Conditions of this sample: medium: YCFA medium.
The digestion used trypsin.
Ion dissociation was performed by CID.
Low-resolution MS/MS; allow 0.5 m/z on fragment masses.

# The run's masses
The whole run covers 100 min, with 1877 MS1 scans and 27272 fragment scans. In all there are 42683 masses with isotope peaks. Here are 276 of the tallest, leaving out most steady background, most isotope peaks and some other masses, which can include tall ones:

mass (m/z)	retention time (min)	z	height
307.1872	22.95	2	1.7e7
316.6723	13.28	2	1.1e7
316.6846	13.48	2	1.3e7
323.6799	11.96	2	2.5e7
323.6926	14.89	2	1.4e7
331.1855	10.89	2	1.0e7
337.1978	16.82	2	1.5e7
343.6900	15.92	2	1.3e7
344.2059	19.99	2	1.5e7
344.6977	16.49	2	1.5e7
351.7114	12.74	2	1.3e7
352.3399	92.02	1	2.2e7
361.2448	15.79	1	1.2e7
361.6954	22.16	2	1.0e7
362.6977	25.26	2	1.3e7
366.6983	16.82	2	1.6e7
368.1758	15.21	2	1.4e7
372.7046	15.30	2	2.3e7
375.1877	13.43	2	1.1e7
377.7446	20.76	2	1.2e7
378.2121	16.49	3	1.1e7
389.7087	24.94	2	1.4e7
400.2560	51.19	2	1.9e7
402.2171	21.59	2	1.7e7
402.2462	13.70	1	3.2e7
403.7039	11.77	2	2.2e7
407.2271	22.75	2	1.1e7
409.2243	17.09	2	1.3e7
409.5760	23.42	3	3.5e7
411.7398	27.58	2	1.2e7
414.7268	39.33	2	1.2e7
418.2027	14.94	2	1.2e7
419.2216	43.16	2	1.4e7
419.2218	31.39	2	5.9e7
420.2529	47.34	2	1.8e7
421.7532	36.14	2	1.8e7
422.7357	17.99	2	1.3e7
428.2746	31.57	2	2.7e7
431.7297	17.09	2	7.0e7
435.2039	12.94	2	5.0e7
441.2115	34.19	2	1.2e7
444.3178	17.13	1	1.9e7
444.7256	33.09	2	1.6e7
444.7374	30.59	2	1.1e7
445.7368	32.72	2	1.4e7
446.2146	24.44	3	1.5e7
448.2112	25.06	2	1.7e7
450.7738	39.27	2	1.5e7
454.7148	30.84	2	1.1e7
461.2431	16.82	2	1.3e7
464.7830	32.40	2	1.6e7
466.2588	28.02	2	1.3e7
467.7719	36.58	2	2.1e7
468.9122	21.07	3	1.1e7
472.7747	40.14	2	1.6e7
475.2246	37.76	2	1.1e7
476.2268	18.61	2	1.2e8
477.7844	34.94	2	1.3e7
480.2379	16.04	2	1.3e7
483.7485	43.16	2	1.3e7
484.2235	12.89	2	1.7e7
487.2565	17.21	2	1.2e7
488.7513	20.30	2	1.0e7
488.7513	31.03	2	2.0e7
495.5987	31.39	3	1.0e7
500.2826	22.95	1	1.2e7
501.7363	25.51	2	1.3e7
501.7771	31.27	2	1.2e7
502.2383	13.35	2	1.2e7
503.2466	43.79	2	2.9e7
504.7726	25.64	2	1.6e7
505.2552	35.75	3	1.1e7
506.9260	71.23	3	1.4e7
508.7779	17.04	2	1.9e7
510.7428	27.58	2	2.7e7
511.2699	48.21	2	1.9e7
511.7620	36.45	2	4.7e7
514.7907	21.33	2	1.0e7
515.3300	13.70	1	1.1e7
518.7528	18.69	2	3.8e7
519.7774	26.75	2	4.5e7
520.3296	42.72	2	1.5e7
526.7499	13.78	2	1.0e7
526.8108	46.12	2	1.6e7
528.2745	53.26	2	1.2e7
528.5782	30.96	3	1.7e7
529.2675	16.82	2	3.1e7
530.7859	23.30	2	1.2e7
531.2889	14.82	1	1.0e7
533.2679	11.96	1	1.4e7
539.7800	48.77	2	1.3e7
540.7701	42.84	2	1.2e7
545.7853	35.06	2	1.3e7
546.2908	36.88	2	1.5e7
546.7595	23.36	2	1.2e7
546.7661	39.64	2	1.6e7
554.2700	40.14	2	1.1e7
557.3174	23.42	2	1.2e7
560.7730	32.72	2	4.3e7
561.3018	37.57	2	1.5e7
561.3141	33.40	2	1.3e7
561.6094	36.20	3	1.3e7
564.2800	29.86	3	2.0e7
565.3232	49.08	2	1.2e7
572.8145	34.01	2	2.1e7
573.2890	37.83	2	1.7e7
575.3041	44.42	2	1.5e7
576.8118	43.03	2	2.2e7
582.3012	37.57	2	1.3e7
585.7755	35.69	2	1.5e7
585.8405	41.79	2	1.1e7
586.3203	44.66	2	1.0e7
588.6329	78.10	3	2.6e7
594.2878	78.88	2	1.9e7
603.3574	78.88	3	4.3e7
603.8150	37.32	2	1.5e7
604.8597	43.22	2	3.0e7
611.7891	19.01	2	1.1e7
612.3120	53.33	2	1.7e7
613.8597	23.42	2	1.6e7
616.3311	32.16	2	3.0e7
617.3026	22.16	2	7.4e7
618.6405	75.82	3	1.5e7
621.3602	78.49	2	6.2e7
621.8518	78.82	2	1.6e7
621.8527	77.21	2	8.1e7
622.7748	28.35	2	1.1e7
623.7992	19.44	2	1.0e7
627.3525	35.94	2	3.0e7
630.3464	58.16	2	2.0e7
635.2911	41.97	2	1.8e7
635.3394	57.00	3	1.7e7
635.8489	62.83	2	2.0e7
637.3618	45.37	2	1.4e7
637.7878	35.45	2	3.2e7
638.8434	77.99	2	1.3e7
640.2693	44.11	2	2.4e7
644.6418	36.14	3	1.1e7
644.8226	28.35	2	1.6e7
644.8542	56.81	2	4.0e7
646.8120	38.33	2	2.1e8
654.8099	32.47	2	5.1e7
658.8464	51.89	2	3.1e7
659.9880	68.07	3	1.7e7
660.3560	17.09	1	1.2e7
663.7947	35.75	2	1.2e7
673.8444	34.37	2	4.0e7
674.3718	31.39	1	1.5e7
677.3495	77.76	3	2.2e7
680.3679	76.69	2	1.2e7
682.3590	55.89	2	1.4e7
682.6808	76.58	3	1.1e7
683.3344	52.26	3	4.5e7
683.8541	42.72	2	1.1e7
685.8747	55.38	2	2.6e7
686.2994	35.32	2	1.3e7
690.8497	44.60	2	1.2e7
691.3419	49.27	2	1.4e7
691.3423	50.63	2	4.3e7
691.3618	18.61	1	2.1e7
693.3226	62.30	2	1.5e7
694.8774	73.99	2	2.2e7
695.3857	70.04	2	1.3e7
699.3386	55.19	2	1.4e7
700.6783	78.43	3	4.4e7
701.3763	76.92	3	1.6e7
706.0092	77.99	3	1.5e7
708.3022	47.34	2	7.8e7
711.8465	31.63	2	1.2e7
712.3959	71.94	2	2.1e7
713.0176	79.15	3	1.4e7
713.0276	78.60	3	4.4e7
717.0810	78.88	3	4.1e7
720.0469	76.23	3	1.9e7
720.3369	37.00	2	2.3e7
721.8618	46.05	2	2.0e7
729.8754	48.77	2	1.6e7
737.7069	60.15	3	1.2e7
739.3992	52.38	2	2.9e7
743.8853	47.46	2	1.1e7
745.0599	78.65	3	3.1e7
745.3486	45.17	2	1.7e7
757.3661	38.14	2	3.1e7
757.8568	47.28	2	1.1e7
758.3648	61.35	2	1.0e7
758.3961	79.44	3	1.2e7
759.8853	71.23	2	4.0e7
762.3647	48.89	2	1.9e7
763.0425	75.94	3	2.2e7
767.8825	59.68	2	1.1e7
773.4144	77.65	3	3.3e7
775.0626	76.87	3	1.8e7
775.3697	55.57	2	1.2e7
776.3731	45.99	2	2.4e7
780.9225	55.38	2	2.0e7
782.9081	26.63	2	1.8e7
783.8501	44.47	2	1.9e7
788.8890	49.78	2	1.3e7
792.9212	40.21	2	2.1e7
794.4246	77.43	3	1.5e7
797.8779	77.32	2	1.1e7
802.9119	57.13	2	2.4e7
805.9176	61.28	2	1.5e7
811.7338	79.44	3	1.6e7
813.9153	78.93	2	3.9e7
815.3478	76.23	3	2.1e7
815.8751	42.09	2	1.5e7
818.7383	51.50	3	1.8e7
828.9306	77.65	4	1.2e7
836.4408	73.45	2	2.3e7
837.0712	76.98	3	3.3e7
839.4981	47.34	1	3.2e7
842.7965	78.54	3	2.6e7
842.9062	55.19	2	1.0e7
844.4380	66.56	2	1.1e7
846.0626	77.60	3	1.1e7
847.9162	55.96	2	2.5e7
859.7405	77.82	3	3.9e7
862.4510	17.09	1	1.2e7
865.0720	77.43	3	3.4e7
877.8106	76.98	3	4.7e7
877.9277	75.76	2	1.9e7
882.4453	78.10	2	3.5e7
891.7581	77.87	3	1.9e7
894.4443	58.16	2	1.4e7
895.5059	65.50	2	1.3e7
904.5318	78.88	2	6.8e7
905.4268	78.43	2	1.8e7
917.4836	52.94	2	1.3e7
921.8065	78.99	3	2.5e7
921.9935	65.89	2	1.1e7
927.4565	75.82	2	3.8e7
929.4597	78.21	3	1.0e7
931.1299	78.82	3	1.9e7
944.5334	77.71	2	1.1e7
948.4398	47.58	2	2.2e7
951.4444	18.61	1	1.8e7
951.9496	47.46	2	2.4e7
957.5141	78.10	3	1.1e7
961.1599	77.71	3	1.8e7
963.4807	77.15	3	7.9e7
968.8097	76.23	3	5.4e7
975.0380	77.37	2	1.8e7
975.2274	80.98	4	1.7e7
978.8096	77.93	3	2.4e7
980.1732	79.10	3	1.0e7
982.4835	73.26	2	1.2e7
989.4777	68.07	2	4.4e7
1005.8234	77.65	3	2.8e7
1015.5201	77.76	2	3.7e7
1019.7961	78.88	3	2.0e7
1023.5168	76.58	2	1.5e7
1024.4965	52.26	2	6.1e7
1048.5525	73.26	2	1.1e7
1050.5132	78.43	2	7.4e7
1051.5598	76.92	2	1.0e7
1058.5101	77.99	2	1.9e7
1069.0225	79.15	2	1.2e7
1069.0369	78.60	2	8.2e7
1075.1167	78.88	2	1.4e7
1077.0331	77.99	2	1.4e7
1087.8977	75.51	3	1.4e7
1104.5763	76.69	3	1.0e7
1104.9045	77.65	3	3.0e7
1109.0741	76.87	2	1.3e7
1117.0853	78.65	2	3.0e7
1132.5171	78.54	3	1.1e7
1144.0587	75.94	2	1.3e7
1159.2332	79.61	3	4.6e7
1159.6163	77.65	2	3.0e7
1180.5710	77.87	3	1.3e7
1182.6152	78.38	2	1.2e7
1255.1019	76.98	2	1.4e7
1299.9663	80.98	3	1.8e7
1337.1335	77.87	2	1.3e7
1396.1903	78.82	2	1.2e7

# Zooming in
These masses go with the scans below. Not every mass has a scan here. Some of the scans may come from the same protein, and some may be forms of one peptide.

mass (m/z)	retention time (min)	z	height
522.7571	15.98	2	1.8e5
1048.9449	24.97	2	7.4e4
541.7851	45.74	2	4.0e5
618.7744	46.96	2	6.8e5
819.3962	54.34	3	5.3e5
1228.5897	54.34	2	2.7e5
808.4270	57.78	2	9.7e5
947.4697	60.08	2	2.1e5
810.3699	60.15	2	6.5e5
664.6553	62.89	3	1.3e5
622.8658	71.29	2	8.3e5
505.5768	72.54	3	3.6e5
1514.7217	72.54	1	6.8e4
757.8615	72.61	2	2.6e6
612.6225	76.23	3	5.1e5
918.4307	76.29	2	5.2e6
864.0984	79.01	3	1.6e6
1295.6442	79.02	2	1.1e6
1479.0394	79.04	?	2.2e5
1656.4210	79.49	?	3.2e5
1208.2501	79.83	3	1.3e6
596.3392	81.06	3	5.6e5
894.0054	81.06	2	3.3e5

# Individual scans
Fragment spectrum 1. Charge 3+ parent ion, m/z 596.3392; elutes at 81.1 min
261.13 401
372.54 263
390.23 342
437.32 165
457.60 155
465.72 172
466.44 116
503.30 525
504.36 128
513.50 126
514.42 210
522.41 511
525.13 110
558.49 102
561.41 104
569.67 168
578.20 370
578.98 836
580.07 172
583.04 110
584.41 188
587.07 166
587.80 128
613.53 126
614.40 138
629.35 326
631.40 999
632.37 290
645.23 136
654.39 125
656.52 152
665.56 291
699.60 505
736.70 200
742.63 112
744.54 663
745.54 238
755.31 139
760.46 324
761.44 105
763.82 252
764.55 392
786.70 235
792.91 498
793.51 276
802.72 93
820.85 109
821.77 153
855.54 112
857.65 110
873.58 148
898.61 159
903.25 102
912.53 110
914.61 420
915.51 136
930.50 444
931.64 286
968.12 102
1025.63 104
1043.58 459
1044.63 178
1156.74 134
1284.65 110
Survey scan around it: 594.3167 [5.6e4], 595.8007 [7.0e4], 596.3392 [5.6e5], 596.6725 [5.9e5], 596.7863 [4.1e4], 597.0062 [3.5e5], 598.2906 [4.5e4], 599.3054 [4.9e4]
Fragment assignments:
mz,ion
261.13,y3 +GGK
390.23,y4 +E
503.30,y5 +I
631.40,y6 +Q
744.54,y7 +L
857.65,y8 +L
914.61,y9 +G
514.42,y10 2+ +L
736.70,y14 2+
760.46,b7
873.58,b8 +L
437.32,b8 2+
930.50,b9 +G
465.72,b9 2+
1043.58,b10 +L
522.41,b10 2+
1156.74,b11 +L
578.98,b11 2+
1284.65,b12 +Q
699.60,b13 2+ +I
912.53,b9-H2O
1025.63,b10-H2O
513.50,b10-H2O 2+
629.35,b6 or y12 2+
792.91,y15 2+ or b15 2+
504.36,y5 isotope
632.37,y6 isotope
745.54,y7 isotope
761.44,b7 isotope
915.51,y9 isotope
931.64,b9 isotope
1044.63,b10 isotope
Candidate sequences:
- TTIVDVMLGLLQIEGGK (prob. 0.99)

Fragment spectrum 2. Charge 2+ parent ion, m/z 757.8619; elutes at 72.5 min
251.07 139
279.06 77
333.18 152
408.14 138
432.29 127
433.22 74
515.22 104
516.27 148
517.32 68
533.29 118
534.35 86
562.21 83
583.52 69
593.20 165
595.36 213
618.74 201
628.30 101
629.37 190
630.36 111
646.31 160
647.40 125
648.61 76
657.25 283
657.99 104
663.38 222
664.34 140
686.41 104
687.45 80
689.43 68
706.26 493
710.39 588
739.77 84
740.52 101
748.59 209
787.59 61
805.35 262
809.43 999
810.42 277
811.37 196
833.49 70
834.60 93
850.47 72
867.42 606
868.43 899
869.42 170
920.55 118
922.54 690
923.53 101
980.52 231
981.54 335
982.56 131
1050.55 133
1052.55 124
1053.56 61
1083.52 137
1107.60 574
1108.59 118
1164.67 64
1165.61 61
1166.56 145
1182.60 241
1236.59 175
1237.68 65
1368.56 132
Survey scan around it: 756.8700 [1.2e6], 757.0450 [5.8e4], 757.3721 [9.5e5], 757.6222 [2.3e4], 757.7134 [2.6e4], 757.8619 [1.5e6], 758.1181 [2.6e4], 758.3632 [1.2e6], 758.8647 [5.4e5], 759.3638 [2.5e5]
Fragment assignments:
mz,ion
333.18,y2 +WK
432.29,y3 +V
595.36,y4 +Y
710.39,y5 +D
809.43,y6 +V
922.54,y7 +I
1050.55,y8 +Q
1107.60,y9 +G
1236.59,y10 +E
618.74,y10 2+
279.06,b2 +DY
408.14,b3 +E
593.20,b5 +GQ
706.26,b6 +I
805.35,b7 +V
920.55,b8 +D
1083.52,b9 +Y
1182.60,b10 +V
1368.56,b11 +W
689.43,b6-NH3
1164.67,b10-H2O
251.07,a2
810.42,y6 isotope
923.53,y7 isotope
1108.59,y9 isotope
1237.68,y10 isotope
Candidate sequences:
- DYEGQIVDYVWK (prob. 0.99)

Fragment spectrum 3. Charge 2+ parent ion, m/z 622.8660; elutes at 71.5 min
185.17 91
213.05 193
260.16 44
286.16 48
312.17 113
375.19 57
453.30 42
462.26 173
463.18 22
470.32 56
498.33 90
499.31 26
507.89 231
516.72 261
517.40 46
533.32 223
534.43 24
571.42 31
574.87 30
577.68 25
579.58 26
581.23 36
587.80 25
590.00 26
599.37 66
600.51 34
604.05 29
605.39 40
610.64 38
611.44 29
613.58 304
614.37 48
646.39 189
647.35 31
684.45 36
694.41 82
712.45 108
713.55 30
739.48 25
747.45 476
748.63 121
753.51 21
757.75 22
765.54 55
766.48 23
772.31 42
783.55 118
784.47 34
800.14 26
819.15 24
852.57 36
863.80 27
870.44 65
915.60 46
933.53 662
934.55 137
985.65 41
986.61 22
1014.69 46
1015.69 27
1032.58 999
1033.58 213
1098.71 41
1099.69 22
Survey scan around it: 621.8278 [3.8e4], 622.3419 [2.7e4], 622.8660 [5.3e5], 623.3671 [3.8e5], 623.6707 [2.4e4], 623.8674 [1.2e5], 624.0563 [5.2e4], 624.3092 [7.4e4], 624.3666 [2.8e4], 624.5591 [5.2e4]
Fragment assignments:
mz,ion
260.16,y2 +LK
375.19,y3 +D
462.26,y4 +S
533.32,y5 +A
646.39,y6 +L
747.45,y7 +T
933.53,y8 +W
1032.58,y9 +V
516.72,y9 2+
213.05,b2 +LV
312.17,b3 +V
498.33,b4 +W
599.37,b5 +T
712.45,b6 +L
783.55,b7 +A
870.44,b8 +S
985.65,b9 +D
1098.71,b10 +L
915.60,y8-H2O
507.89,y9-H2O 2+
694.41,b6-H2O
765.54,b7-H2O
852.57,b8-H2O
185.17,a2
470.32,a4
571.42,a5
684.45,a6
613.58,parent-H2O 2+
463.18,y4 isotope
499.31,b4 isotope
534.43,y5 isotope
600.51,b5 isotope
647.35,y6 isotope
713.55,b6 isotope
748.63,y7 isotope
766.48,b7-H2O isotope
784.47,b7 isotope
934.55,y8 isotope
986.61,b9 isotope
1033.58,y9 isotope
1099.69,b10 isotope
Candidate sequences:
- LVVWTLASDLK (prob. 0.99)

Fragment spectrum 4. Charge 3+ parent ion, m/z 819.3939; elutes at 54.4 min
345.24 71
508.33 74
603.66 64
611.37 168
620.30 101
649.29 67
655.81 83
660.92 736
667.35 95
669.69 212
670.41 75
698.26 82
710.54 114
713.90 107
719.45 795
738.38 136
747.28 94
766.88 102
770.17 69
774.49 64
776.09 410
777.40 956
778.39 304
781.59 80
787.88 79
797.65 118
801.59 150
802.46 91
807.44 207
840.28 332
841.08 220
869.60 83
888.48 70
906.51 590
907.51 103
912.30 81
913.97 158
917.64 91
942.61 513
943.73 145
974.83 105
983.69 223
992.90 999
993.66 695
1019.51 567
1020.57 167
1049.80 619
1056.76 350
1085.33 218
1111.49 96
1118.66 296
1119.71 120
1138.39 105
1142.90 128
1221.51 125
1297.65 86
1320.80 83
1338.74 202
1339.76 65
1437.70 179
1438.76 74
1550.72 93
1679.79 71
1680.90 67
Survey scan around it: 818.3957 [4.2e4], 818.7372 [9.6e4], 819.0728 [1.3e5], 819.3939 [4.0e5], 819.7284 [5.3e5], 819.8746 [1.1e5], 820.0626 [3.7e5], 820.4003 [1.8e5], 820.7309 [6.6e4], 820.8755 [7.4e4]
Fragment assignments:
mz,ion
345.24,y3 +PTK
508.33,y4 +Y
777.40,y7 +PGD
906.51,y8 +E
1019.51,y9 +I
1118.66,y10 +V
620.30,b11 2+
1338.74,b12 +V
669.69,b12 2+
1437.70,b13 +V
719.45,b13 2+
1550.72,b14 +I
776.09,b14 2+
1679.79,b15 +E
840.28,b15 2+
974.83,b18 2+ +PGD
1056.76,b19 2+ +Y
888.48,y8-H2O
611.37,b11-H2O 2+
660.92,b12-H2O 2+
710.54,b13-H2O 2+
766.88,b14-H2O 2+
917.64,y17 2+ or b17 2+
1138.39,b10 or y21-H2O 2+
778.39,y7 isotope
907.51,y8 isotope
1020.57,y9 isotope
1119.71,y10 isotope
1339.76,b12 isotope
1438.76,b13 isotope
1680.90,b15 isotope
Candidate sequences:
- YTEQTGTEVETVVIEPGDYPTK (prob. 0.90)

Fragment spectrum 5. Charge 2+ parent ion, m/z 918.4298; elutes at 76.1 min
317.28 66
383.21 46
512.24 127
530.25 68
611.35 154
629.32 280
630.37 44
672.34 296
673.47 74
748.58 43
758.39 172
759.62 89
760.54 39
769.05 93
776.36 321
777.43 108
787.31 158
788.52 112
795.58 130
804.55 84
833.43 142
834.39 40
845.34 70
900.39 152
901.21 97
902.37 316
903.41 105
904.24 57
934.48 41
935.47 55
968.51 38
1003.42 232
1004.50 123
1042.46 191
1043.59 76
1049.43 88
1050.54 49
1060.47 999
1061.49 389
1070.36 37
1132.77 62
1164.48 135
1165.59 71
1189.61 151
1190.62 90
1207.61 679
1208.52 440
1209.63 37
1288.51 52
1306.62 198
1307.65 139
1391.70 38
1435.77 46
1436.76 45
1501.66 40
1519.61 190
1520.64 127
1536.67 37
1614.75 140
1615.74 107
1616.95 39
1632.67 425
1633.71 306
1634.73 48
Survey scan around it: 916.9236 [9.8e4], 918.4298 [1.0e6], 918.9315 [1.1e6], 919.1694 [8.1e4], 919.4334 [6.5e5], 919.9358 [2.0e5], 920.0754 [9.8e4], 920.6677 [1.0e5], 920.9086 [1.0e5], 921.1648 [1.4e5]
Fragment assignments:
mz,ion
317.28,y3 +IGK
672.34,y6 +PEE
787.31,y7 +D
902.37,y8 +D
1003.42,y9 +T
1060.47,y10 +G
1207.61,y11 +F
1306.62,y12 +V
1435.77,y13 +E
1536.67,y14 +T
769.05,y14 2+
804.55,y15 2+ +A
530.25,b5
629.32,b6 +V
776.36,b7 +F
833.43,b8 +G
934.48,b9 +T
1049.43,b10 +D
1164.48,b11 +D
1519.61,b14 +PEE
1632.67,b15 +I
1042.46,y10-H2O
1189.61,y11-H2O
1288.51,y12-H2O
795.58,y15-H2O 2+
383.21,b4-H2O
512.24,b5-H2O
611.35,b6-H2O
758.39,b7-H2O
1501.66,b14-H2O
1614.75,b15-H2O
630.37,b6 isotope
673.47,y6 isotope
777.43,b7 isotope
834.39,b8 isotope
903.41,y8 isotope
1004.50,y9 isotope
1043.59,y10-H2O isotope
1050.54,b10 isotope
1061.49,y10 isotope
1165.59,b11 isotope
1190.62,y11-H2O isotope
1208.52,y11 isotope
1307.65,y12 isotope
1436.76,y13 isotope
1520.64,b14 isotope
1615.74,b15-H2O isotope
1633.71,b15 isotope
Candidate sequences:
- DIATEVFGTDDPEEIGK (prob. 0.99)

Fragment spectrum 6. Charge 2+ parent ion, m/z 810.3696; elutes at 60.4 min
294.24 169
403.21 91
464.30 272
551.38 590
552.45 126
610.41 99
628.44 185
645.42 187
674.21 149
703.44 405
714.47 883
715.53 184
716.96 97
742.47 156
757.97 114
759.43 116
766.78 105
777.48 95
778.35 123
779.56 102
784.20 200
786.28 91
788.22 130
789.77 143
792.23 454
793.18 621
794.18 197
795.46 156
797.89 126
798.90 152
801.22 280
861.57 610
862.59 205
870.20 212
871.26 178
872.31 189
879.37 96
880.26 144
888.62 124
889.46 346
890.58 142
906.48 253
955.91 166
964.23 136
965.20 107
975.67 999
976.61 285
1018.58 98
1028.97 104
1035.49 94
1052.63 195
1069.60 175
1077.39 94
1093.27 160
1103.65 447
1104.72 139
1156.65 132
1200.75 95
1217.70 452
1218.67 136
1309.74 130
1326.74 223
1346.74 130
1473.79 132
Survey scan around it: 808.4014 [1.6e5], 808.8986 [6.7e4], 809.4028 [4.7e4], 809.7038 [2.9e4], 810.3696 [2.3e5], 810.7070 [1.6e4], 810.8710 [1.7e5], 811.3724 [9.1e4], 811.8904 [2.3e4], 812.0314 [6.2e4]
Fragment assignments:
mz,ion
294.24,y2 +FK
464.30,y4 +GL
551.38,y5 +S
714.47,y6 +Y
861.57,y7 +F
975.67,y8 +N
1103.65,y9 +Q
1217.70,y10 +N
1346.74,y11 +E
674.21,y11 2+
403.21,b4
645.42,b6 +NQ
759.43,b7 +N
906.48,b8 +F
1069.60,b9 +Y
1156.65,b10 +S
1326.74,b12 +GL
1473.79,b13 +F
889.46,b8-NH3
552.45,y5 isotope
715.53,y6 isotope
862.59,y7 isotope
890.58,b8-NH3 isotope
976.61,y8 isotope
1104.72,y9 isotope
1218.67,y10 isotope
Candidate sequences:
- SGEENQNFYSGLFK (prob. 0.99)

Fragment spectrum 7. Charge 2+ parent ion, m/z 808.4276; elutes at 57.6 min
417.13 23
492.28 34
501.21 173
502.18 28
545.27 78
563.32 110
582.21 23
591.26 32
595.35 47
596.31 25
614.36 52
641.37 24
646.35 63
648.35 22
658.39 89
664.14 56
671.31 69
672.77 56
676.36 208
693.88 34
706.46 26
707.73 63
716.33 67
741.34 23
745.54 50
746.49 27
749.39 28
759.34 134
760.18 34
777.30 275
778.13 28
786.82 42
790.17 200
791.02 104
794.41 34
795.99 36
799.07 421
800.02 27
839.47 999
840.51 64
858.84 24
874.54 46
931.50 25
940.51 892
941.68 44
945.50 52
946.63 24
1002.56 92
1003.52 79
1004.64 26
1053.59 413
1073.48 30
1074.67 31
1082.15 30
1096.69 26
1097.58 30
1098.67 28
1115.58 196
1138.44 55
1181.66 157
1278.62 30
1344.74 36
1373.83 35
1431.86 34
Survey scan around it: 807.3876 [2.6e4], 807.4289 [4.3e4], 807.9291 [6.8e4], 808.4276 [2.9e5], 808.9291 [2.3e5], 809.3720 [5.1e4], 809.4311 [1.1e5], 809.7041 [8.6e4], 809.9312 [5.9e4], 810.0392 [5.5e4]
Fragment assignments:
mz,ion
501.21,y3 +YYR
614.36,y4 +I
671.31,y5 +G
839.47,y7 +PA
940.51,y8 +T
1053.59,y9 +I
1181.66,y10 +Q
1344.74,y11 +Y
1431.86,y12 +S
716.33,y12 2+
563.32,b5
676.36,b6 +I
777.30,b7 +T
874.54,b8 +P
945.50,b9 +A
1002.56,b10 +G
1115.58,b11 +I
1278.62,b12 +Y
417.13,b4-H2O
545.27,b5-H2O
658.39,b6-H2O
759.34,b7-H2O
1097.58,b11-H2O
648.35,a6
749.39,a7
799.07,parent-H2O 2+
502.18,y3 isotope
760.18,b7-H2O isotope
778.13,b7 isotope
840.51,y7 isotope
941.68,y8 isotope
946.63,b9 isotope
Candidate sequences:
- AISYQITPAGIYYR (prob. 0.99)

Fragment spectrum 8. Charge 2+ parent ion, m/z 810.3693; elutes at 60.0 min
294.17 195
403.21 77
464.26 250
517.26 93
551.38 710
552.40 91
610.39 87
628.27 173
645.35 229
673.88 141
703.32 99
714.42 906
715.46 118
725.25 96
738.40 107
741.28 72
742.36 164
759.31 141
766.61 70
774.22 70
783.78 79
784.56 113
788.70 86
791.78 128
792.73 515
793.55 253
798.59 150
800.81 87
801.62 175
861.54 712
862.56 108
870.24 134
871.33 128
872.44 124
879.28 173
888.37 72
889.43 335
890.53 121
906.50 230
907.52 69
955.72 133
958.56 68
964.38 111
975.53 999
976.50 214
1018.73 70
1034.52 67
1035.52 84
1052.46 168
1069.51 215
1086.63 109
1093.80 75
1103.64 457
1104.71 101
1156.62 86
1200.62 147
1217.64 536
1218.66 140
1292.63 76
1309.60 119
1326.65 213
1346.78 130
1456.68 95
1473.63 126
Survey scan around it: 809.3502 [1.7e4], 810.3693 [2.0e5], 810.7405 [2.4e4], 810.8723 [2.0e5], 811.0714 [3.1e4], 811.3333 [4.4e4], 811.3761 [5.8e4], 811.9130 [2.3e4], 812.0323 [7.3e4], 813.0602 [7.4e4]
Same precursor as scan 6 and at about the same time. Shared peaks include scan 6's y5, y6, y7, y8, y9, y10, y11 and y11 2+.
Fragment assignments:
mz,ion
294.17,y2 +FK
464.26,y4 +GL
551.38,y5 +S
714.42,y6 +Y
861.54,y7 +F
975.53,y8 +N
1103.64,y9 +Q
1217.64,y10 +N
1346.78,y11 +E
673.88,y11 2+
738.40,y12 2+ +E
403.21,b4
517.26,b5 +N
645.35,b6 +Q
759.31,b7 +N
906.50,b8 +F
1069.51,b9 +Y
1156.62,b10 +S
1326.65,b12 +GL
1473.63,b13 +F
958.56,y8-NH3
1086.63,y9-NH3
1200.62,y10-NH3
628.27,b6-NH3
741.28,b7-H2O
742.36,b7-NH3
888.37,b8-H2O
889.43,b8-NH3
1052.46,b9-NH3
1309.60,b12-NH3
1456.68,b13-NH3
801.62,parent-H2O 2+
552.40,y5 isotope
715.46,y6 isotope
862.56,y7 isotope
890.53,b8-NH3 isotope
907.52,b8 isotope
976.50,y8 isotope
1104.71,y9 isotope
1218.66,y10 isotope
Candidate sequences:
- SGEENQNFYSGLFK (prob. 0.99)

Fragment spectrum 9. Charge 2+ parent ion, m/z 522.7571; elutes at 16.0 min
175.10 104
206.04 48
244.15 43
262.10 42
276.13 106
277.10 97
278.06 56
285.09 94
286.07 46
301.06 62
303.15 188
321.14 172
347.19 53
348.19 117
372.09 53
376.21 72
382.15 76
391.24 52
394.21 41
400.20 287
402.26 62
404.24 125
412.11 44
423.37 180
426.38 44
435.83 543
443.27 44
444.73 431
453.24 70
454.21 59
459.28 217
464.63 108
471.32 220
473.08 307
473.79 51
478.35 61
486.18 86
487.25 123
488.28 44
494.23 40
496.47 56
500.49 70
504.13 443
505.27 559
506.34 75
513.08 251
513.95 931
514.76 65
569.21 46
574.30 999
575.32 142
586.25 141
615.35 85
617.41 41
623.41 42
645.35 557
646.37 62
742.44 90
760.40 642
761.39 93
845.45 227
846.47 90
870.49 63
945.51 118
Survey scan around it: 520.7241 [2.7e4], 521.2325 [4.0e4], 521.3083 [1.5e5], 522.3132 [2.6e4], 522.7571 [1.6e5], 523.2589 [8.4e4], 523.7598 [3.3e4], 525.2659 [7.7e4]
Fragment assignments:
mz,ion
175.10,y1 +R
303.15,y2 +Q
402.26,y3 +V
459.28,y4 +G
574.30,y5 +D
645.35,y6 +A
760.40,y7 +D
444.73,y8 2+ +Q
945.51,y9 +G
473.08,y9 2+
285.09,b3 +VGQ
400.20,b4 +D
471.32,b5 +A
586.25,b6 +D
742.44,b8 +GV
382.15,b4-H2O
453.24,b5-H2O
569.21,b6-NH3
443.27,a5
513.95,parent-H2O 2+
575.32,y5 isotope
646.37,y6 isotope
761.39,y7 isotope
Candidate sequences:
- VGQDADGVQR (prob. 0.99)

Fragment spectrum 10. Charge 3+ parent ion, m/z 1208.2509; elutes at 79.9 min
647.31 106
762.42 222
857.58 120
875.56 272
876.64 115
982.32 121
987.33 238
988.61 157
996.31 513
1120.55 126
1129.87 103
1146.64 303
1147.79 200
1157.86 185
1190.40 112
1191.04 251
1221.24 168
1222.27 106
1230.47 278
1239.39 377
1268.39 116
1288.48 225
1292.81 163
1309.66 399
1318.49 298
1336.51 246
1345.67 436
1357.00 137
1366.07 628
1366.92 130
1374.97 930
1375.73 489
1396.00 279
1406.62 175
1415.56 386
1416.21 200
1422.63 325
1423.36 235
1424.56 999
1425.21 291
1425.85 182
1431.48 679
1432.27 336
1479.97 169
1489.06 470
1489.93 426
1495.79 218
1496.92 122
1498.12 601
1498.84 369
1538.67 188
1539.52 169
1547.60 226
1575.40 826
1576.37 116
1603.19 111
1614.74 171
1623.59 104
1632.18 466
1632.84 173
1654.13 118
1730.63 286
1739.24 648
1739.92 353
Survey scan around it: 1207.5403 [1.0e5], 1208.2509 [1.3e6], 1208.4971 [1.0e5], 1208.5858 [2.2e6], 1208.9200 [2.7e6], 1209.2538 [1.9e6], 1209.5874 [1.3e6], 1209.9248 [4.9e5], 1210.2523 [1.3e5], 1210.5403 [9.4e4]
Fragment assignments:
mz,ion
647.31,y6
762.42,y7 +D
875.56,y8 +L
988.61,y9 +I
1146.64,y11 +GT
1309.66,y12 +Y
1495.79,y14 +AD
996.31,y18 2+
1396.00,y25 2+
1498.12,y27 2+ +FG
1547.60,y28 2+ +V
1632.84,b15
1157.86,b21 2+
1239.39,b22 2+ +Y
1318.49,b24 2+ +GT
1374.97,b25 2+ +I
1431.48,b26 2+ +L
1489.06,b27 2+ +D
1632.18,b30 2+ +TAN
1739.24,b32 2+ +TL
1406.62,y13-H2O
1221.24,y22-H2O 2+
1614.74,b15-H2O
1424.56,y13 or y26 2+
876.64,y8 isotope
1147.79,y11 isotope
1496.92,y14 isotope
Candidate sequences:
- DIATEVFGTDDPEEIGKYFADYGTILDTANTLK (prob. 0.99)

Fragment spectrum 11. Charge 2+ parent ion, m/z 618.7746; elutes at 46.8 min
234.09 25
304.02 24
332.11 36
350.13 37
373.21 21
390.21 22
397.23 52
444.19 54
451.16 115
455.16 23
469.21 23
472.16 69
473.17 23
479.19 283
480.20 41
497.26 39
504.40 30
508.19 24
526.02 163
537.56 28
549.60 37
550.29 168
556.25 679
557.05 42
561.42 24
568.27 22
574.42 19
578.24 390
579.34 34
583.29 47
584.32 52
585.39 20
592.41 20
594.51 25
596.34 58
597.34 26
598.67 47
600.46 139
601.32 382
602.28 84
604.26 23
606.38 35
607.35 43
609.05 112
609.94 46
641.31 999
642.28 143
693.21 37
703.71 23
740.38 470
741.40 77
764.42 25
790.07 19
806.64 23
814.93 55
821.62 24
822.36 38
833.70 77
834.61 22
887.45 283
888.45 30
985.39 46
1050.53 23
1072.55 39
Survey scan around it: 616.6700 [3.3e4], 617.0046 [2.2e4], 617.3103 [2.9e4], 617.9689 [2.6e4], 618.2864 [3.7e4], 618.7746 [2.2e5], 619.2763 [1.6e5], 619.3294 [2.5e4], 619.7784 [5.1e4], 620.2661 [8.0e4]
Fragment assignments:
mz,ion
234.09,y2 +SK
397.23,y3 +Y
641.31,y5 +DE
740.38,y6 +V
887.45,y7 +F
1050.53,y8 +Y
526.02,y8 2+
350.13,b3 +EGY
497.26,b4 +F
596.34,b5 +V
508.19,y4-H2O
332.11,b3-H2O
479.19,b4-H2O
578.24,b5-H2O
822.36,b7-H2O
985.39,b8-H2O
1072.55,b9-H2O
469.21,a4
568.27,a5
480.20,b4-H2O isotope
579.34,b5-H2O isotope
597.34,b5 isotope
642.28,y5 isotope
741.40,y6 isotope
888.45,y7 isotope
Candidate sequences:
- EGYFVDEYSK (prob. 0.99)

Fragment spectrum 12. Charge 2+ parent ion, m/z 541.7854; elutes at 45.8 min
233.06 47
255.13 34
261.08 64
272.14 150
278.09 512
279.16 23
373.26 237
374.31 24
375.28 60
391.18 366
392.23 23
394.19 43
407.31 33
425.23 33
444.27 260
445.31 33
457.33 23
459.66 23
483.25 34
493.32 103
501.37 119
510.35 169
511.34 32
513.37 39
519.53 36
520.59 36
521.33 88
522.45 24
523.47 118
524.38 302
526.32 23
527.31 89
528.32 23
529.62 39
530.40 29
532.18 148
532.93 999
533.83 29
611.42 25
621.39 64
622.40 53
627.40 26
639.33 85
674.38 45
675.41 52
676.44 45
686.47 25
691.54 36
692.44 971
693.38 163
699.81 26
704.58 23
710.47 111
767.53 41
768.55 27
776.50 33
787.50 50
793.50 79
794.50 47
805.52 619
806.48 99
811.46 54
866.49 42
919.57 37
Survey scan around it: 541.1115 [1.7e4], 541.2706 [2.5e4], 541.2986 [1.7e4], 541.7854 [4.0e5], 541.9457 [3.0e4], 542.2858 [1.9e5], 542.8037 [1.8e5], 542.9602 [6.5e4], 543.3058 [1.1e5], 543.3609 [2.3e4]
Fragment assignments:
mz,ion
272.14,y2 +PR
444.27,y4 +AT
692.44,y6 +FT
805.52,y7 +L
919.57,y8 +N
278.09,b2 +YN
391.18,b3 +L
639.33,b5 +FT
710.47,b6 +A
811.46,b7 +T
255.13,y2-NH3
527.31,y5-H2O
674.38,y6-H2O
675.41,y6-NH3
787.50,y7-H2O
261.08,b2-NH3
521.33,b4-NH3
621.39,b5-H2O
793.50,b7-H2O
373.26,y3 or b3-H2O
532.93,parent-H2O 2+
392.23,b3 isotope
445.31,y4 isotope
522.45,b4-NH3 isotope
806.48,y7 isotope
Candidate sequences:
- YNLFTATPR (prob. 0.99)

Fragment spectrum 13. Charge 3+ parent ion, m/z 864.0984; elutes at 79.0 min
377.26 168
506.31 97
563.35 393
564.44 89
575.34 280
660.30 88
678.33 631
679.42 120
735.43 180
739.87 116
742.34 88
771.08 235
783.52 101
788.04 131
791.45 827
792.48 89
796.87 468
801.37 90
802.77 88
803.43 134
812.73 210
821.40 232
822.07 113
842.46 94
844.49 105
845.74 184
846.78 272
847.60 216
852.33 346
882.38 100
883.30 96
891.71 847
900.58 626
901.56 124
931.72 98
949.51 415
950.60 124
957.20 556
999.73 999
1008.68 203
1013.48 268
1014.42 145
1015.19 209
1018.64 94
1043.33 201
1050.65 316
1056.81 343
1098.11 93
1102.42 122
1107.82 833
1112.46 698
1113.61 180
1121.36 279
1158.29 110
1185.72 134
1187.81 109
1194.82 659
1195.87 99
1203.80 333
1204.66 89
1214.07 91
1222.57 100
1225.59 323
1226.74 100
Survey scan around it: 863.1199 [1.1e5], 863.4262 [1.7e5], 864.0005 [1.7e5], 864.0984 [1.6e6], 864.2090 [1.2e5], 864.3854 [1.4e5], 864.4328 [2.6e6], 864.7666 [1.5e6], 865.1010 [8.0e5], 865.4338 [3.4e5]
Fragment assignments:
mz,ion
377.26,y3 +TEK
506.31,y4 +E
563.35,y5 +G
678.33,y6 +D
791.45,y7 +L
949.51,y9 +SA
1050.65,y10 +T
739.87,y14 2+
1008.68,y19 2+
1203.80,y22 2+ +FEN
575.34,b5
801.37,b7 +PE
1013.48,b9 +VL
1112.46,b10 +V
1225.59,b11 +L
735.43,b13 2+ +DE
771.08,b14 2+ +A
821.40,b15 2+ +T
957.20,b18 2+ +SAL
1043.33,b20 2+ +DG
1107.82,b21 2+ +E
1158.29,b22 2+ +T
1222.57,b23 2+ +E
660.30,y6-H2O
844.49,y8-H2O
783.52,b7-H2O
891.71,b17-H2O 2+
900.58,b8 or b17 2+
564.44,y5 isotope
679.42,y6 isotope
792.48,y7 isotope
950.60,y9 isotope
1014.42,b9 isotope
1113.61,b10 isotope
1226.74,b11 isotope
Candidate sequences:
- ALFENPEVLVLDEATSALDGETEK (prob. 0.99)

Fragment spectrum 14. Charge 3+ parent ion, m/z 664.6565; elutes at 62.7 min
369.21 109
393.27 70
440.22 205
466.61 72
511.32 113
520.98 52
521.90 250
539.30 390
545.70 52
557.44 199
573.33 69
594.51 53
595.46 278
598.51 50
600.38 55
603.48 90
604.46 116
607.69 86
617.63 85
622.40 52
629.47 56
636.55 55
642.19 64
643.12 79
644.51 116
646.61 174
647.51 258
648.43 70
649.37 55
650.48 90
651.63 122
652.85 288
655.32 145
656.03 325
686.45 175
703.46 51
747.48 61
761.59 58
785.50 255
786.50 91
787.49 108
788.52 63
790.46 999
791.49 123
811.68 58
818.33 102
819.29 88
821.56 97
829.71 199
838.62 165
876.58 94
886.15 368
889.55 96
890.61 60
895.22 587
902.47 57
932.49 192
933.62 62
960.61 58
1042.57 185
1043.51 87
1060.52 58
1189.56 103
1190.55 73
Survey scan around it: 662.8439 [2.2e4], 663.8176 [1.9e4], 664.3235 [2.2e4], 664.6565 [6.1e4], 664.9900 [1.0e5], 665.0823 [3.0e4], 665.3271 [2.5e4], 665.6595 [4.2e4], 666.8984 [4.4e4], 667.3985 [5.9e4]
Relative to scan 5, this peptide measures about 156.10 Da heavier. The peaks in common include that scan's y7, y8 and y10. Shifted by that mass: scan 5's b5 to 686.45 (b6 here), b6 to 785.50 (b7 here), b7 to 932.49 (b8 here).
Fragment assignments:
mz,ion
787.49,y7
902.47,y8 +D
1060.52,y10 +GT
604.46,y11 2+ +F
557.44,b5
686.45,b6 +E
785.50,b7 +V
393.27,b7 2+
932.49,b8 +F
603.48,b11 2+ +GTD
838.62,b15 2+
895.22,b16 2+ +I
655.32,y6-NH3
539.30,b5-H2O
594.51,b11-H2O 2+
886.15,b16-H2O 2+
786.50,b7 isotope
788.52,y7 isotope
933.62,b8 isotope
Candidate sequences:
- RDIATEVFGTDDPEEIGK (prob. 0.90)

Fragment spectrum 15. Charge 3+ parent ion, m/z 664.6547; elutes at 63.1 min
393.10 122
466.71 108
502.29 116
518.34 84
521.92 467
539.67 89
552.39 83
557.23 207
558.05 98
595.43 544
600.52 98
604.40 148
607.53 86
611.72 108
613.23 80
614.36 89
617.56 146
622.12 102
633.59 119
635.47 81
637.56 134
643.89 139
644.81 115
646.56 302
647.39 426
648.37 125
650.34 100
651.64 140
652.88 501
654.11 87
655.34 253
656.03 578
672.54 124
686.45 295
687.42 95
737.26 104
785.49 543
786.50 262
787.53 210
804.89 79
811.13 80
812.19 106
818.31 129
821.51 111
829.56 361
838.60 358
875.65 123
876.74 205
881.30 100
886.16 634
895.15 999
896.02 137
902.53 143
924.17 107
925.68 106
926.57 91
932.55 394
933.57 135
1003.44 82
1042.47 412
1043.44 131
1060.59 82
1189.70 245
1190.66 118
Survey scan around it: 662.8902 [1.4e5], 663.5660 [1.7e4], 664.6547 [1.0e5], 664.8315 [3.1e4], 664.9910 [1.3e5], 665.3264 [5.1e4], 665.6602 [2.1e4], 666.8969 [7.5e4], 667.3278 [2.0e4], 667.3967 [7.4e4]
Same precursor as scan 14 and at about the same time. The peaks in common include scan 14's b6, b7, b8, b15 2+, b16 2+, y8, y10 and y11 2+.
Fragment assignments:
mz,ion
672.54,y6
902.53,y8 +DD
1003.44,y9 +T
502.29,y9 2+
1060.59,y10 +G
604.40,y11 2+ +F
686.45,b6
785.49,b7 +V
932.55,b8 +F
838.60,b15 2+
895.15,b16 2+ +I
829.56,b15-H2O 2+
886.16,b16-H2O 2+
687.42,b6 isotope
786.50,b7 isotope
933.57,b8 isotope
Candidate sequences:
- RDIATEVFGTDDPEEIGK (prob. 0.99)

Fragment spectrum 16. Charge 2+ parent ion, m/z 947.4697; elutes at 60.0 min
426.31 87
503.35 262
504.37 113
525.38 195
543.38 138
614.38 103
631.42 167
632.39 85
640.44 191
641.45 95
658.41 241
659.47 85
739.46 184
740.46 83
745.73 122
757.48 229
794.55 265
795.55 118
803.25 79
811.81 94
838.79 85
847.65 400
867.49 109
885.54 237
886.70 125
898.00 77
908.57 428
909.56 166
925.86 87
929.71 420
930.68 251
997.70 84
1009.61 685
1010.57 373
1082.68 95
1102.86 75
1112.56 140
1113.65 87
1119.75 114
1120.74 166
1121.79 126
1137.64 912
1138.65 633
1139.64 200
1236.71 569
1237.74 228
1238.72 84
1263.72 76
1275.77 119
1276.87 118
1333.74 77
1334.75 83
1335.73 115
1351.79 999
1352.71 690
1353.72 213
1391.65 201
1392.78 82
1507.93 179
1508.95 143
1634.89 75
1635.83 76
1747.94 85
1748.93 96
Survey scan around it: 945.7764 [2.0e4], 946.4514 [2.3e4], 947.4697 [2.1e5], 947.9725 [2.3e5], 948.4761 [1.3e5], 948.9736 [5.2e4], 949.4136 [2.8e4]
Fragment assignments:
mz,ion
503.35,y4
631.42,y5 +Q
794.55,y6 +Y
908.57,y7 +N
1009.61,y8 +T
1137.64,y9 +Q
1236.71,y10 +V
1351.79,y11 +D
1507.93,y13 +GV
847.65,y15 2+ +AD
898.00,y16 2+ +T
543.38,b6
658.41,b7 +D
757.48,b8 +V
885.54,b9 +Q
1263.72,b12 +TNY
1391.65,b13 +Q
1634.89,b15 +GW
1747.94,b16 +L
614.38,y5-NH3
1333.74,y11-H2O
1334.75,y11-NH3
803.25,y14-H2O 2+
426.31,b5-H2O
525.38,b6-H2O
640.44,b7-H2O
739.46,b8-H2O
867.49,b9-H2O
1082.68,b11-H2O
504.37,y4 isotope
632.39,y5 isotope
641.45,b7-H2O isotope
659.47,b7 isotope
740.46,b8-H2O isotope
795.55,y6 isotope
886.70,b9 isotope
909.56,y7 isotope
1010.57,y8 isotope
1138.65,y9 isotope
1237.74,y10 isotope
1352.71,y11 isotope
1392.78,b13 isotope
1508.95,y13 isotope
1635.83,b15 isotope
1748.93,b16 isotope
Candidate sequences:
- VTADGVDVQTNYQGWLK (prob. 0.99)

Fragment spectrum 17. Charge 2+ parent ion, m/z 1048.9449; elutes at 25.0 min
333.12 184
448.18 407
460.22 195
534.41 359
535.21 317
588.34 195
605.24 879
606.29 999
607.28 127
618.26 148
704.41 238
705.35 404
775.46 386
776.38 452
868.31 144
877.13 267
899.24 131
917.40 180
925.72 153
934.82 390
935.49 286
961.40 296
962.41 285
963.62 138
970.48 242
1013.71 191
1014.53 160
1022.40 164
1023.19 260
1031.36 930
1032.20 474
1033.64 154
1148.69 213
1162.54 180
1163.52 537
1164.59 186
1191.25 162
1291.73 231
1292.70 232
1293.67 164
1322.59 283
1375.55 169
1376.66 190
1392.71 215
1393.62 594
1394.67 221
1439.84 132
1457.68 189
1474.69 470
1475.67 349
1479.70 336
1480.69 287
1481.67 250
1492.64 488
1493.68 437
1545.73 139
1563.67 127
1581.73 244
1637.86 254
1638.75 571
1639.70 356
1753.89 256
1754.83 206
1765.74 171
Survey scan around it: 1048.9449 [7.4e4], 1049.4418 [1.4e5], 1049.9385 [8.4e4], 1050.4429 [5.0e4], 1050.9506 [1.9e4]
Fragment assignments:
mz,ion
333.12,y3 +GEK
534.41,y5 +SN
605.24,y6 +A
704.41,y7 +V
775.46,y8 +A
961.40,y10 +GE
1162.54,y12 +NS
1291.73,y13 +E
1392.71,y14 +T
1479.70,y15 +S
1637.86,y17 +GT
877.13,y18 2+ +N(deam)
934.82,y19 2+ +D
460.22,b5
618.26,b7 +GT
705.35,b8 +S
935.49,b10 +TE
1322.59,b14
1393.62,b15 +A
1492.64,b16 +V
1563.67,b17 +A
588.34,y6-NH3
917.40,b10-H2O
1031.36,b11-H2O
1375.55,b15-H2O
1376.66,b15-NH3
1474.69,b16-H2O
1545.73,b17-H2O
1032.20,b11-H2O isotope
1292.70,y13 isotope
1394.67,b15 isotope
1475.67,b16-H2O isotope
1480.69,y15 isotope
1493.68,b16 isotope
Candidate sequences:
- TGADN(deam)GTSTENSGEAVASNGEK (prob. 0.85)

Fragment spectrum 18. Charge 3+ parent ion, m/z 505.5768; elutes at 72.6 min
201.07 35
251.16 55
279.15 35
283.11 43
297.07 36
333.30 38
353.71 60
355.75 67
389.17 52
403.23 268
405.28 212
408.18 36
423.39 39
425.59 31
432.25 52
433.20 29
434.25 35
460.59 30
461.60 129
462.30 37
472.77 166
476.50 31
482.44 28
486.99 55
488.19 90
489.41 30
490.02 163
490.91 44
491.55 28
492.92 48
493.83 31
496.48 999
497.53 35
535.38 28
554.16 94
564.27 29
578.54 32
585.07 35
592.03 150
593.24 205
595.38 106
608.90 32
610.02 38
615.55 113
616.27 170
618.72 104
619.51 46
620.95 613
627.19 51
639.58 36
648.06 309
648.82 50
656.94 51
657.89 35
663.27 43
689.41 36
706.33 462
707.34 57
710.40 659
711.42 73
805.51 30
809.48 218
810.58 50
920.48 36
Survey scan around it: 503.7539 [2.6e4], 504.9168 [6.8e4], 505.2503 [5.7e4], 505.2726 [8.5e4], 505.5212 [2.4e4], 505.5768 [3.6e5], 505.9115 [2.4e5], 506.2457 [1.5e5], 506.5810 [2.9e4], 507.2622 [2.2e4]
Same neutral mass as scan 2, in a different charge state and at about the same time. The peaks in common include that scan's b7, b8, y2, y3, y4, y5, y6 and y10 2+.
Fragment assignments:
mz,ion
333.30,y2 +WK
432.25,y3 +V
595.38,y4 +Y
710.40,y5 +D
809.48,y6 +V
405.28,y6 2+
461.60,y7 2+ +I
554.16,y9 2+ +GQ
618.72,y10 2+ +E
279.15,b2 +DY
408.18,b3 +E
593.24,b5 +GQ
706.33,b6 +I
353.71,b6 2+
805.51,b7 +V
403.23,b7 2+
920.48,b8 +D
592.03,b10 2+ +YV
251.16,a2
707.34,b6 isotope
711.42,y5 isotope
810.58,y6 isotope
Candidate sequences:
- DYEGQIVDYVWK (prob. 0.99)

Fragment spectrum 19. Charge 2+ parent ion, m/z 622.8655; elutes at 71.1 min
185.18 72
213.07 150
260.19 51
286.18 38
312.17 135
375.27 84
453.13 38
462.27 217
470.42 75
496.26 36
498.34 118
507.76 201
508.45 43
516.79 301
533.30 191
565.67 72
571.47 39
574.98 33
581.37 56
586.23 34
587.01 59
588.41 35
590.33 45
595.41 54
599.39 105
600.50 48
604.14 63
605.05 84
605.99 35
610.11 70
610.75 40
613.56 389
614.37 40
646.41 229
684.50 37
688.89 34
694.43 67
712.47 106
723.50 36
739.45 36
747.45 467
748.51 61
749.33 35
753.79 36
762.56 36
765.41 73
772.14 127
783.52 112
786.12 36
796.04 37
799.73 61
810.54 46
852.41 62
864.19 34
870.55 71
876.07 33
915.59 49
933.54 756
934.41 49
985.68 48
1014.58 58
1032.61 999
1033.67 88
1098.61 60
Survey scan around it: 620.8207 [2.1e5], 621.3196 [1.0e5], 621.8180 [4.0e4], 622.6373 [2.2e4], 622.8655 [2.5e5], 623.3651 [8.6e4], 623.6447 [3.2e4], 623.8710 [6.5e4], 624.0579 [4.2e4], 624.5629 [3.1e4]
The same precursor as scan 3 and at about the same time. Shared peaks include scan 3's y3, y4, y5, y6, y7, y8, y9 and y9 2+.
Fragment assignments:
mz,ion
260.19,y2 +LK
375.27,y3 +D
462.27,y4 +S
533.30,y5 +A
646.41,y6 +L
747.45,y7 +T
933.54,y8 +W
1032.61,y9 +V
516.79,y9 2+
213.07,b2 +LV
312.17,b3 +V
498.34,b4 +W
599.39,b5 +T
712.47,b6 +L
783.52,b7 +A
870.55,b8 +S
985.68,b9 +D
1098.61,b10 +L
915.59,y8-H2O
1014.58,y9-H2O
507.76,y9-H2O 2+
581.37,b5-H2O
694.43,b6-H2O
765.41,b7-H2O
185.18,a2
470.42,a4
684.50,a6
613.56,parent-H2O 2+
600.50,b5 isotope
748.51,y7 isotope
934.41,y8 isotope
1033.67,y9 isotope
Candidate sequences:
- LVVWTLASDLK (prob. 0.99)

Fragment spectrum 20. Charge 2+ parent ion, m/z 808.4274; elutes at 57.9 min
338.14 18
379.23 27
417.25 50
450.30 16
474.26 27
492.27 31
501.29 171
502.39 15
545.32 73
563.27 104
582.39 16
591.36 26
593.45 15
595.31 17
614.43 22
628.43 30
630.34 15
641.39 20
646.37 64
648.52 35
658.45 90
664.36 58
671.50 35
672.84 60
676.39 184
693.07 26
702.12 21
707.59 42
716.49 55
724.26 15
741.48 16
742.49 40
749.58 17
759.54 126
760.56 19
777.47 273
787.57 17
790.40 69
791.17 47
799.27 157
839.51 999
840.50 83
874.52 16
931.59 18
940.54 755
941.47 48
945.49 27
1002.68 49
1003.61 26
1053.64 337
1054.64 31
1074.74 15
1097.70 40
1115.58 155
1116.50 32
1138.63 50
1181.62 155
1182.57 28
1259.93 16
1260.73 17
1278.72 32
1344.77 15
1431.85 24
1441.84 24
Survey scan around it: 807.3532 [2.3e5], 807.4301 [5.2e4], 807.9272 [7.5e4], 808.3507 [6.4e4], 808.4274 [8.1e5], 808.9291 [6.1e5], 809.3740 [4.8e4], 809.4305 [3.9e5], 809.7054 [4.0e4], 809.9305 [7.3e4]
The same precursor as scan 7 and at about the same time. The peaks in common include that scan's y4, y5, y7, y8, y9, y10, y12 and y12 2+.
Fragment assignments:
mz,ion
501.29,y3 +YYR
614.43,y4 +I
671.50,y5 +G
742.49,y6 +A
839.51,y7 +P
940.54,y8 +T
1053.64,y9 +I
1181.62,y10 +Q
591.36,y10 2+
672.84,y11 2+ +Y
1431.85,y12 +S
716.49,y12 2+
563.27,b5
676.39,b6 +I
777.47,b7 +T
874.52,b8 +P
945.49,b9 +A
1002.68,b10 +G
1115.58,b11 +I
1278.72,b12 +Y
1441.84,b13 +Y
417.25,b4-H2O
545.32,b5-H2O
658.45,b6-H2O
759.54,b7-H2O
1097.70,b11-H2O
1260.73,b12-H2O
648.52,a6
799.27,parent-H2O 2+
502.39,y3 isotope
840.50,y7 isotope
941.47,y8 isotope
1003.61,b10 isotope
1054.64,y9 isotope
1116.50,b11 isotope
1182.57,y10 isotope
Candidate sequences:
- AISYQITPAGIYYR (prob. 0.99)

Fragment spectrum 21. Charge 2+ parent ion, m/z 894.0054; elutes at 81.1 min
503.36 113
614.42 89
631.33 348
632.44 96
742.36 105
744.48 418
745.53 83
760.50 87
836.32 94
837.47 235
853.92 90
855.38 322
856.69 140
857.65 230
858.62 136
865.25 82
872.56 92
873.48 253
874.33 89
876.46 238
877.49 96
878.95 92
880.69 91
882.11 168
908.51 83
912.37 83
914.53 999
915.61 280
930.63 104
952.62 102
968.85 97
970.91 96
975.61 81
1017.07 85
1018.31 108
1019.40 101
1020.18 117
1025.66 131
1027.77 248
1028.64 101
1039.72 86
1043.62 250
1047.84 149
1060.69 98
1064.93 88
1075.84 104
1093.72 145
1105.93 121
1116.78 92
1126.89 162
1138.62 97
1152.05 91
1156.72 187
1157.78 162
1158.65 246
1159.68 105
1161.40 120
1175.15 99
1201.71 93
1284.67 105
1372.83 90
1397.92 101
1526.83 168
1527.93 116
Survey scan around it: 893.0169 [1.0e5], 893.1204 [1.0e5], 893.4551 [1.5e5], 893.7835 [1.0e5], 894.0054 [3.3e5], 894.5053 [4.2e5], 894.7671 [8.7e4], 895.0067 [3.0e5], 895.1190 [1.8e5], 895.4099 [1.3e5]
The same neutral mass as scan 1, in a different charge state and at about the same time. Shared peaks include scan 1's b10, b11, b12, y5, y6, y7, y8 and y9.
Fragment assignments:
mz,ion
503.36,y5
631.33,y6 +Q
744.48,y7 +L
857.65,y8 +L
914.53,y9 +G
1027.77,y10 +L
1158.65,y11 +M
1372.83,y13 +DV
760.50,b7
873.48,b8 +L
930.63,b9 +G
1043.62,b10 +L
1156.72,b11 +L
1284.67,b12 +Q
1397.92,b13 +I
1526.83,b14 +E
742.36,b7-H2O
855.38,b8-H2O
1025.66,b10-H2O
1138.62,b11-H2O
632.44,y6 isotope
745.53,y7 isotope
858.62,y8 isotope
874.33,b8 isotope
915.61,y9 isotope
1028.64,y10 isotope
1157.78,b11 isotope
1159.68,y11 isotope
1527.93,b14 isotope
Candidate sequences:
- TTIVDVMLGLLQIEGGK (prob. 0.99)

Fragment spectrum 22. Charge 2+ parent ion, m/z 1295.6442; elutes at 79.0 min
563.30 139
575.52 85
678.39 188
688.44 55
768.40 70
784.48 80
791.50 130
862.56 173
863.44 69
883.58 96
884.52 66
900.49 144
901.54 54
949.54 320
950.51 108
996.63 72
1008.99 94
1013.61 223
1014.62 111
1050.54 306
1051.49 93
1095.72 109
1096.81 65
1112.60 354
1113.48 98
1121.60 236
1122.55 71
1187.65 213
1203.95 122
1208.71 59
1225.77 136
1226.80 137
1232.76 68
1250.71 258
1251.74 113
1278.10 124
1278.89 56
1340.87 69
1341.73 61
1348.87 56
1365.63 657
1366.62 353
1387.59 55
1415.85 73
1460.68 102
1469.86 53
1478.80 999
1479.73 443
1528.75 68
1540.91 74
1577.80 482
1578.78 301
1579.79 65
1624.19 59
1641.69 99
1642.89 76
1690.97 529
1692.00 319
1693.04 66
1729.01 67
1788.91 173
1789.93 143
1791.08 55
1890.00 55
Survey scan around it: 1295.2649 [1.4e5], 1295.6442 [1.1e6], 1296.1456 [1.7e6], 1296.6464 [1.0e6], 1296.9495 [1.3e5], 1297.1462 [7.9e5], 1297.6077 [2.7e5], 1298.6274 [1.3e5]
Same neutral mass as scan 13, in a different charge state and at about the same time. Shared peaks include scan 13's b10, b11, y5, y6, y7, y9, y10 and y22 2+.
Fragment assignments:
mz,ion
563.30,y5
678.39,y6 +D
791.50,y7 +L
862.56,y8 +A
949.54,y9 +S
1050.54,y10 +T
1121.60,y11 +A
1250.71,y12 +E
1365.63,y13 +D
1478.80,y14 +L
1577.80,y15 +V
1690.97,y16 +L
1203.95,y22 2+
575.52,b5
900.49,b8 +PEV
1013.61,b9 +L
1112.60,b10 +V
1225.77,b11 +L
1340.87,b12 +D
1469.86,b13 +E
1540.91,b14 +A
1729.01,b16 +TS
1232.76,y12-H2O
1460.68,y14-H2O
784.48,b7-NH3
883.58,b8-NH3
996.63,b9-NH3
1095.72,b10-NH3
1208.71,b11-NH3
863.44,y8 isotope
884.52,b8-NH3 isotope
901.54,b8 isotope
950.51,y9 isotope
1014.62,b9 isotope
1051.49,y10 isotope
1096.81,b10-NH3 isotope
1113.48,b10 isotope
1122.55,y11 isotope
1251.74,y12 isotope
1341.73,b12 isotope
1366.62,y13 isotope
1479.73,y14 isotope
1578.78,y15 isotope
1692.00,y16 isotope
Candidate sequences:
- ALFENPEVLVLDEATSALDGETEK (prob. 0.99)

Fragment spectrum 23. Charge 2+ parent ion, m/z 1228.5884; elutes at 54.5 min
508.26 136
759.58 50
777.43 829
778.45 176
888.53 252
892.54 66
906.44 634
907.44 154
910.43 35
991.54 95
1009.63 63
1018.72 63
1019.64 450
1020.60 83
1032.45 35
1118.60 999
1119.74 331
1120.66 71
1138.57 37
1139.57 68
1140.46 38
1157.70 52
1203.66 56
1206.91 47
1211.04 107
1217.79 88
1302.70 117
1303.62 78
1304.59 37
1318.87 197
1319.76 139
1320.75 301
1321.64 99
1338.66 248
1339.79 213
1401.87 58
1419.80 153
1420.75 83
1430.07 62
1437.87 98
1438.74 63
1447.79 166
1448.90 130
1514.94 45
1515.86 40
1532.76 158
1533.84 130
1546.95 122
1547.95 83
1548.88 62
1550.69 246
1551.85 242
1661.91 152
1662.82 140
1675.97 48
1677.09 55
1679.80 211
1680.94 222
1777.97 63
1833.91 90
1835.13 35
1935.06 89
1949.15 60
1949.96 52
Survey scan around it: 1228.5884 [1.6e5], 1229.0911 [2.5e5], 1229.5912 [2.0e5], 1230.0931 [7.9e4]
The same neutral mass as scan 4, in a different charge state and at about the same time. Shared peaks include scan 4's b12, b14, b15, y4, y7, y8, y9 and y10.
Fragment assignments:
mz,ion
508.26,y4
777.43,y7 +PGD
906.44,y8 +E
1019.64,y9 +I
1118.60,y10 +V
1217.79,y11 +V
1318.87,y12 +T
1447.79,y13 +E
1546.95,y14 +V
1675.97,y15 +E
1935.06,y18 +TGT
910.43,b8
1009.63,b9 +V
1138.57,b10 +E
1338.66,b12 +TV
1550.69,b14 +VI
1679.80,b15 +E
888.53,y8-H2O
892.54,b8-H2O
991.54,b9-H2O
1320.75,b12-H2O
1419.80,b13-H2O
1532.76,b14-H2O
1661.91,b15-H2O
1833.91,y17 or b17
778.45,y7 isotope
907.44,y8 isotope
1020.60,y9 isotope
1119.74,y10 isotope
1319.76,y12 isotope
1339.79,b12 isotope
1420.75,b13-H2O isotope
1448.90,y13 isotope
1533.84,b14-H2O isotope
1547.95,y14 isotope
1551.85,b14 isotope
1677.09,y15 isotope
1680.94,b15 isotope
Candidate sequences:
- YTEQTGTEVETVVIEPGDYPTK (prob. 0.99)

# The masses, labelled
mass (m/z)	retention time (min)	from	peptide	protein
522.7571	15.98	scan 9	VGQDADGVQR	Multiple sugar transport system substrate-binding protein (A0A1M6AGV5)
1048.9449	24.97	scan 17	TGADN(deam)GTSTENSGEAVASNGEK	Multiple sugar transport system substrate-binding protein (A0A1M6AGV5)
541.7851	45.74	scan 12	YNLFTATPR	ABC-type multidrug transport system, ATPase and permease component (A0A1M5XVU9)
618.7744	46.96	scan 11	EGYFVDEYSK	ABC-type multidrug transport system, ATPase and permease component (A0A1M5XVU9)
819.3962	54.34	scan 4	YTEQTGTEVETVVIEPGDYPTK	Multiple sugar transport system substrate-binding protein (A0A1M6AGV5)
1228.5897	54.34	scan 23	YTEQTGTEVETVVIEPGDYPTK	Multiple sugar transport system substrate-binding protein (A0A1M6AGV5)
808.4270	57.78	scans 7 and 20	AISYQITPAGIYYR	Multiple sugar transport system substrate-binding protein (A0A1M6AGV5)
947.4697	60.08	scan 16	VTADGVDVQTNYQGWLK	ABC-type multidrug transport system, ATPase and permease component (A0A1M5XVU9)
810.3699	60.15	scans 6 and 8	SGEENQNFYSGLFK	ABC-type multidrug transport system, ATPase and permease component (A0A1M5XVU9)
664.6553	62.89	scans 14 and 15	RDIATEVFGTDDPEEIGK	Multiple sugar transport system substrate-binding protein (A0A1M6AGV5)
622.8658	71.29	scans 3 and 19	LVVWTLASDLK	Multiple sugar transport system substrate-binding protein (A0A1M6AGV5)
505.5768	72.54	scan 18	DYEGQIVDYVWK	Multiple sugar transport system substrate-binding protein (A0A1M6AGV5)
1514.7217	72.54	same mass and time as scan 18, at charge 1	DYEGQIVDYVWK	Multiple sugar transport system substrate-binding protein (A0A1M6AGV5)
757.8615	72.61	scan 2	DYEGQIVDYVWK	Multiple sugar transport system substrate-binding protein (A0A1M6AGV5)
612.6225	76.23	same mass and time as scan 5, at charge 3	DIATEVFGTDDPEEIGK	Multiple sugar transport system substrate-binding protein (A0A1M6AGV5)
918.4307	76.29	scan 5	DIATEVFGTDDPEEIGK	Multiple sugar transport system substrate-binding protein (A0A1M6AGV5)
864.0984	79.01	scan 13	ALFENPEVLVLDEATSALDGETEK	ABC-type multidrug transport system, ATPase and permease component (A0A1M5XVU9)
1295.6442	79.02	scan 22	ALFENPEVLVLDEATSALDGETEK	ABC-type multidrug transport system, ATPase and permease component (A0A1M5XVU9)
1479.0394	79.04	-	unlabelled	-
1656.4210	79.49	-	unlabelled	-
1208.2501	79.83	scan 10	DIATEVFGTDDPEEIGKYFADYGTILDTANTLK	Multiple sugar transport system substrate-binding protein (A0A1M6AGV5)
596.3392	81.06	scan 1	TTIVDVMLGLLQIEGGK	ABC-type multidrug transport system, ATPase and permease component (A0A1M5XVU9)
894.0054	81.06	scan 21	TTIVDVMLGLLQIEGGK	ABC-type multidrug transport system, ATPase and permease component (A0A1M5XVU9)

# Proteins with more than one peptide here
- Scans 1, 6, 8, 11, 12, 13, 16, 21 and 22: 6 peptides of ABC-type multidrug transport system, ATPase and permease component (SAMN02745229_01360, A0A1M5XVU9, Butyrivibrio fibrisolvens). These scans cover residues 204-217, 235-244, 256-264, 406-439 and 517-540 of its 583 residues.
- Scans 2, 3, 4, 5, 7, 9, 10, 14, 15, 17, 18, 19, 20 and 23: 9 peptides of Multiple sugar transport system substrate-binding protein (SAMN02745229_02958, A0A1M6AGV5, Butyrivibrio fibrisolvens). These scans cover residues 30-62, 68-89 and 130-199 of its 465 residues.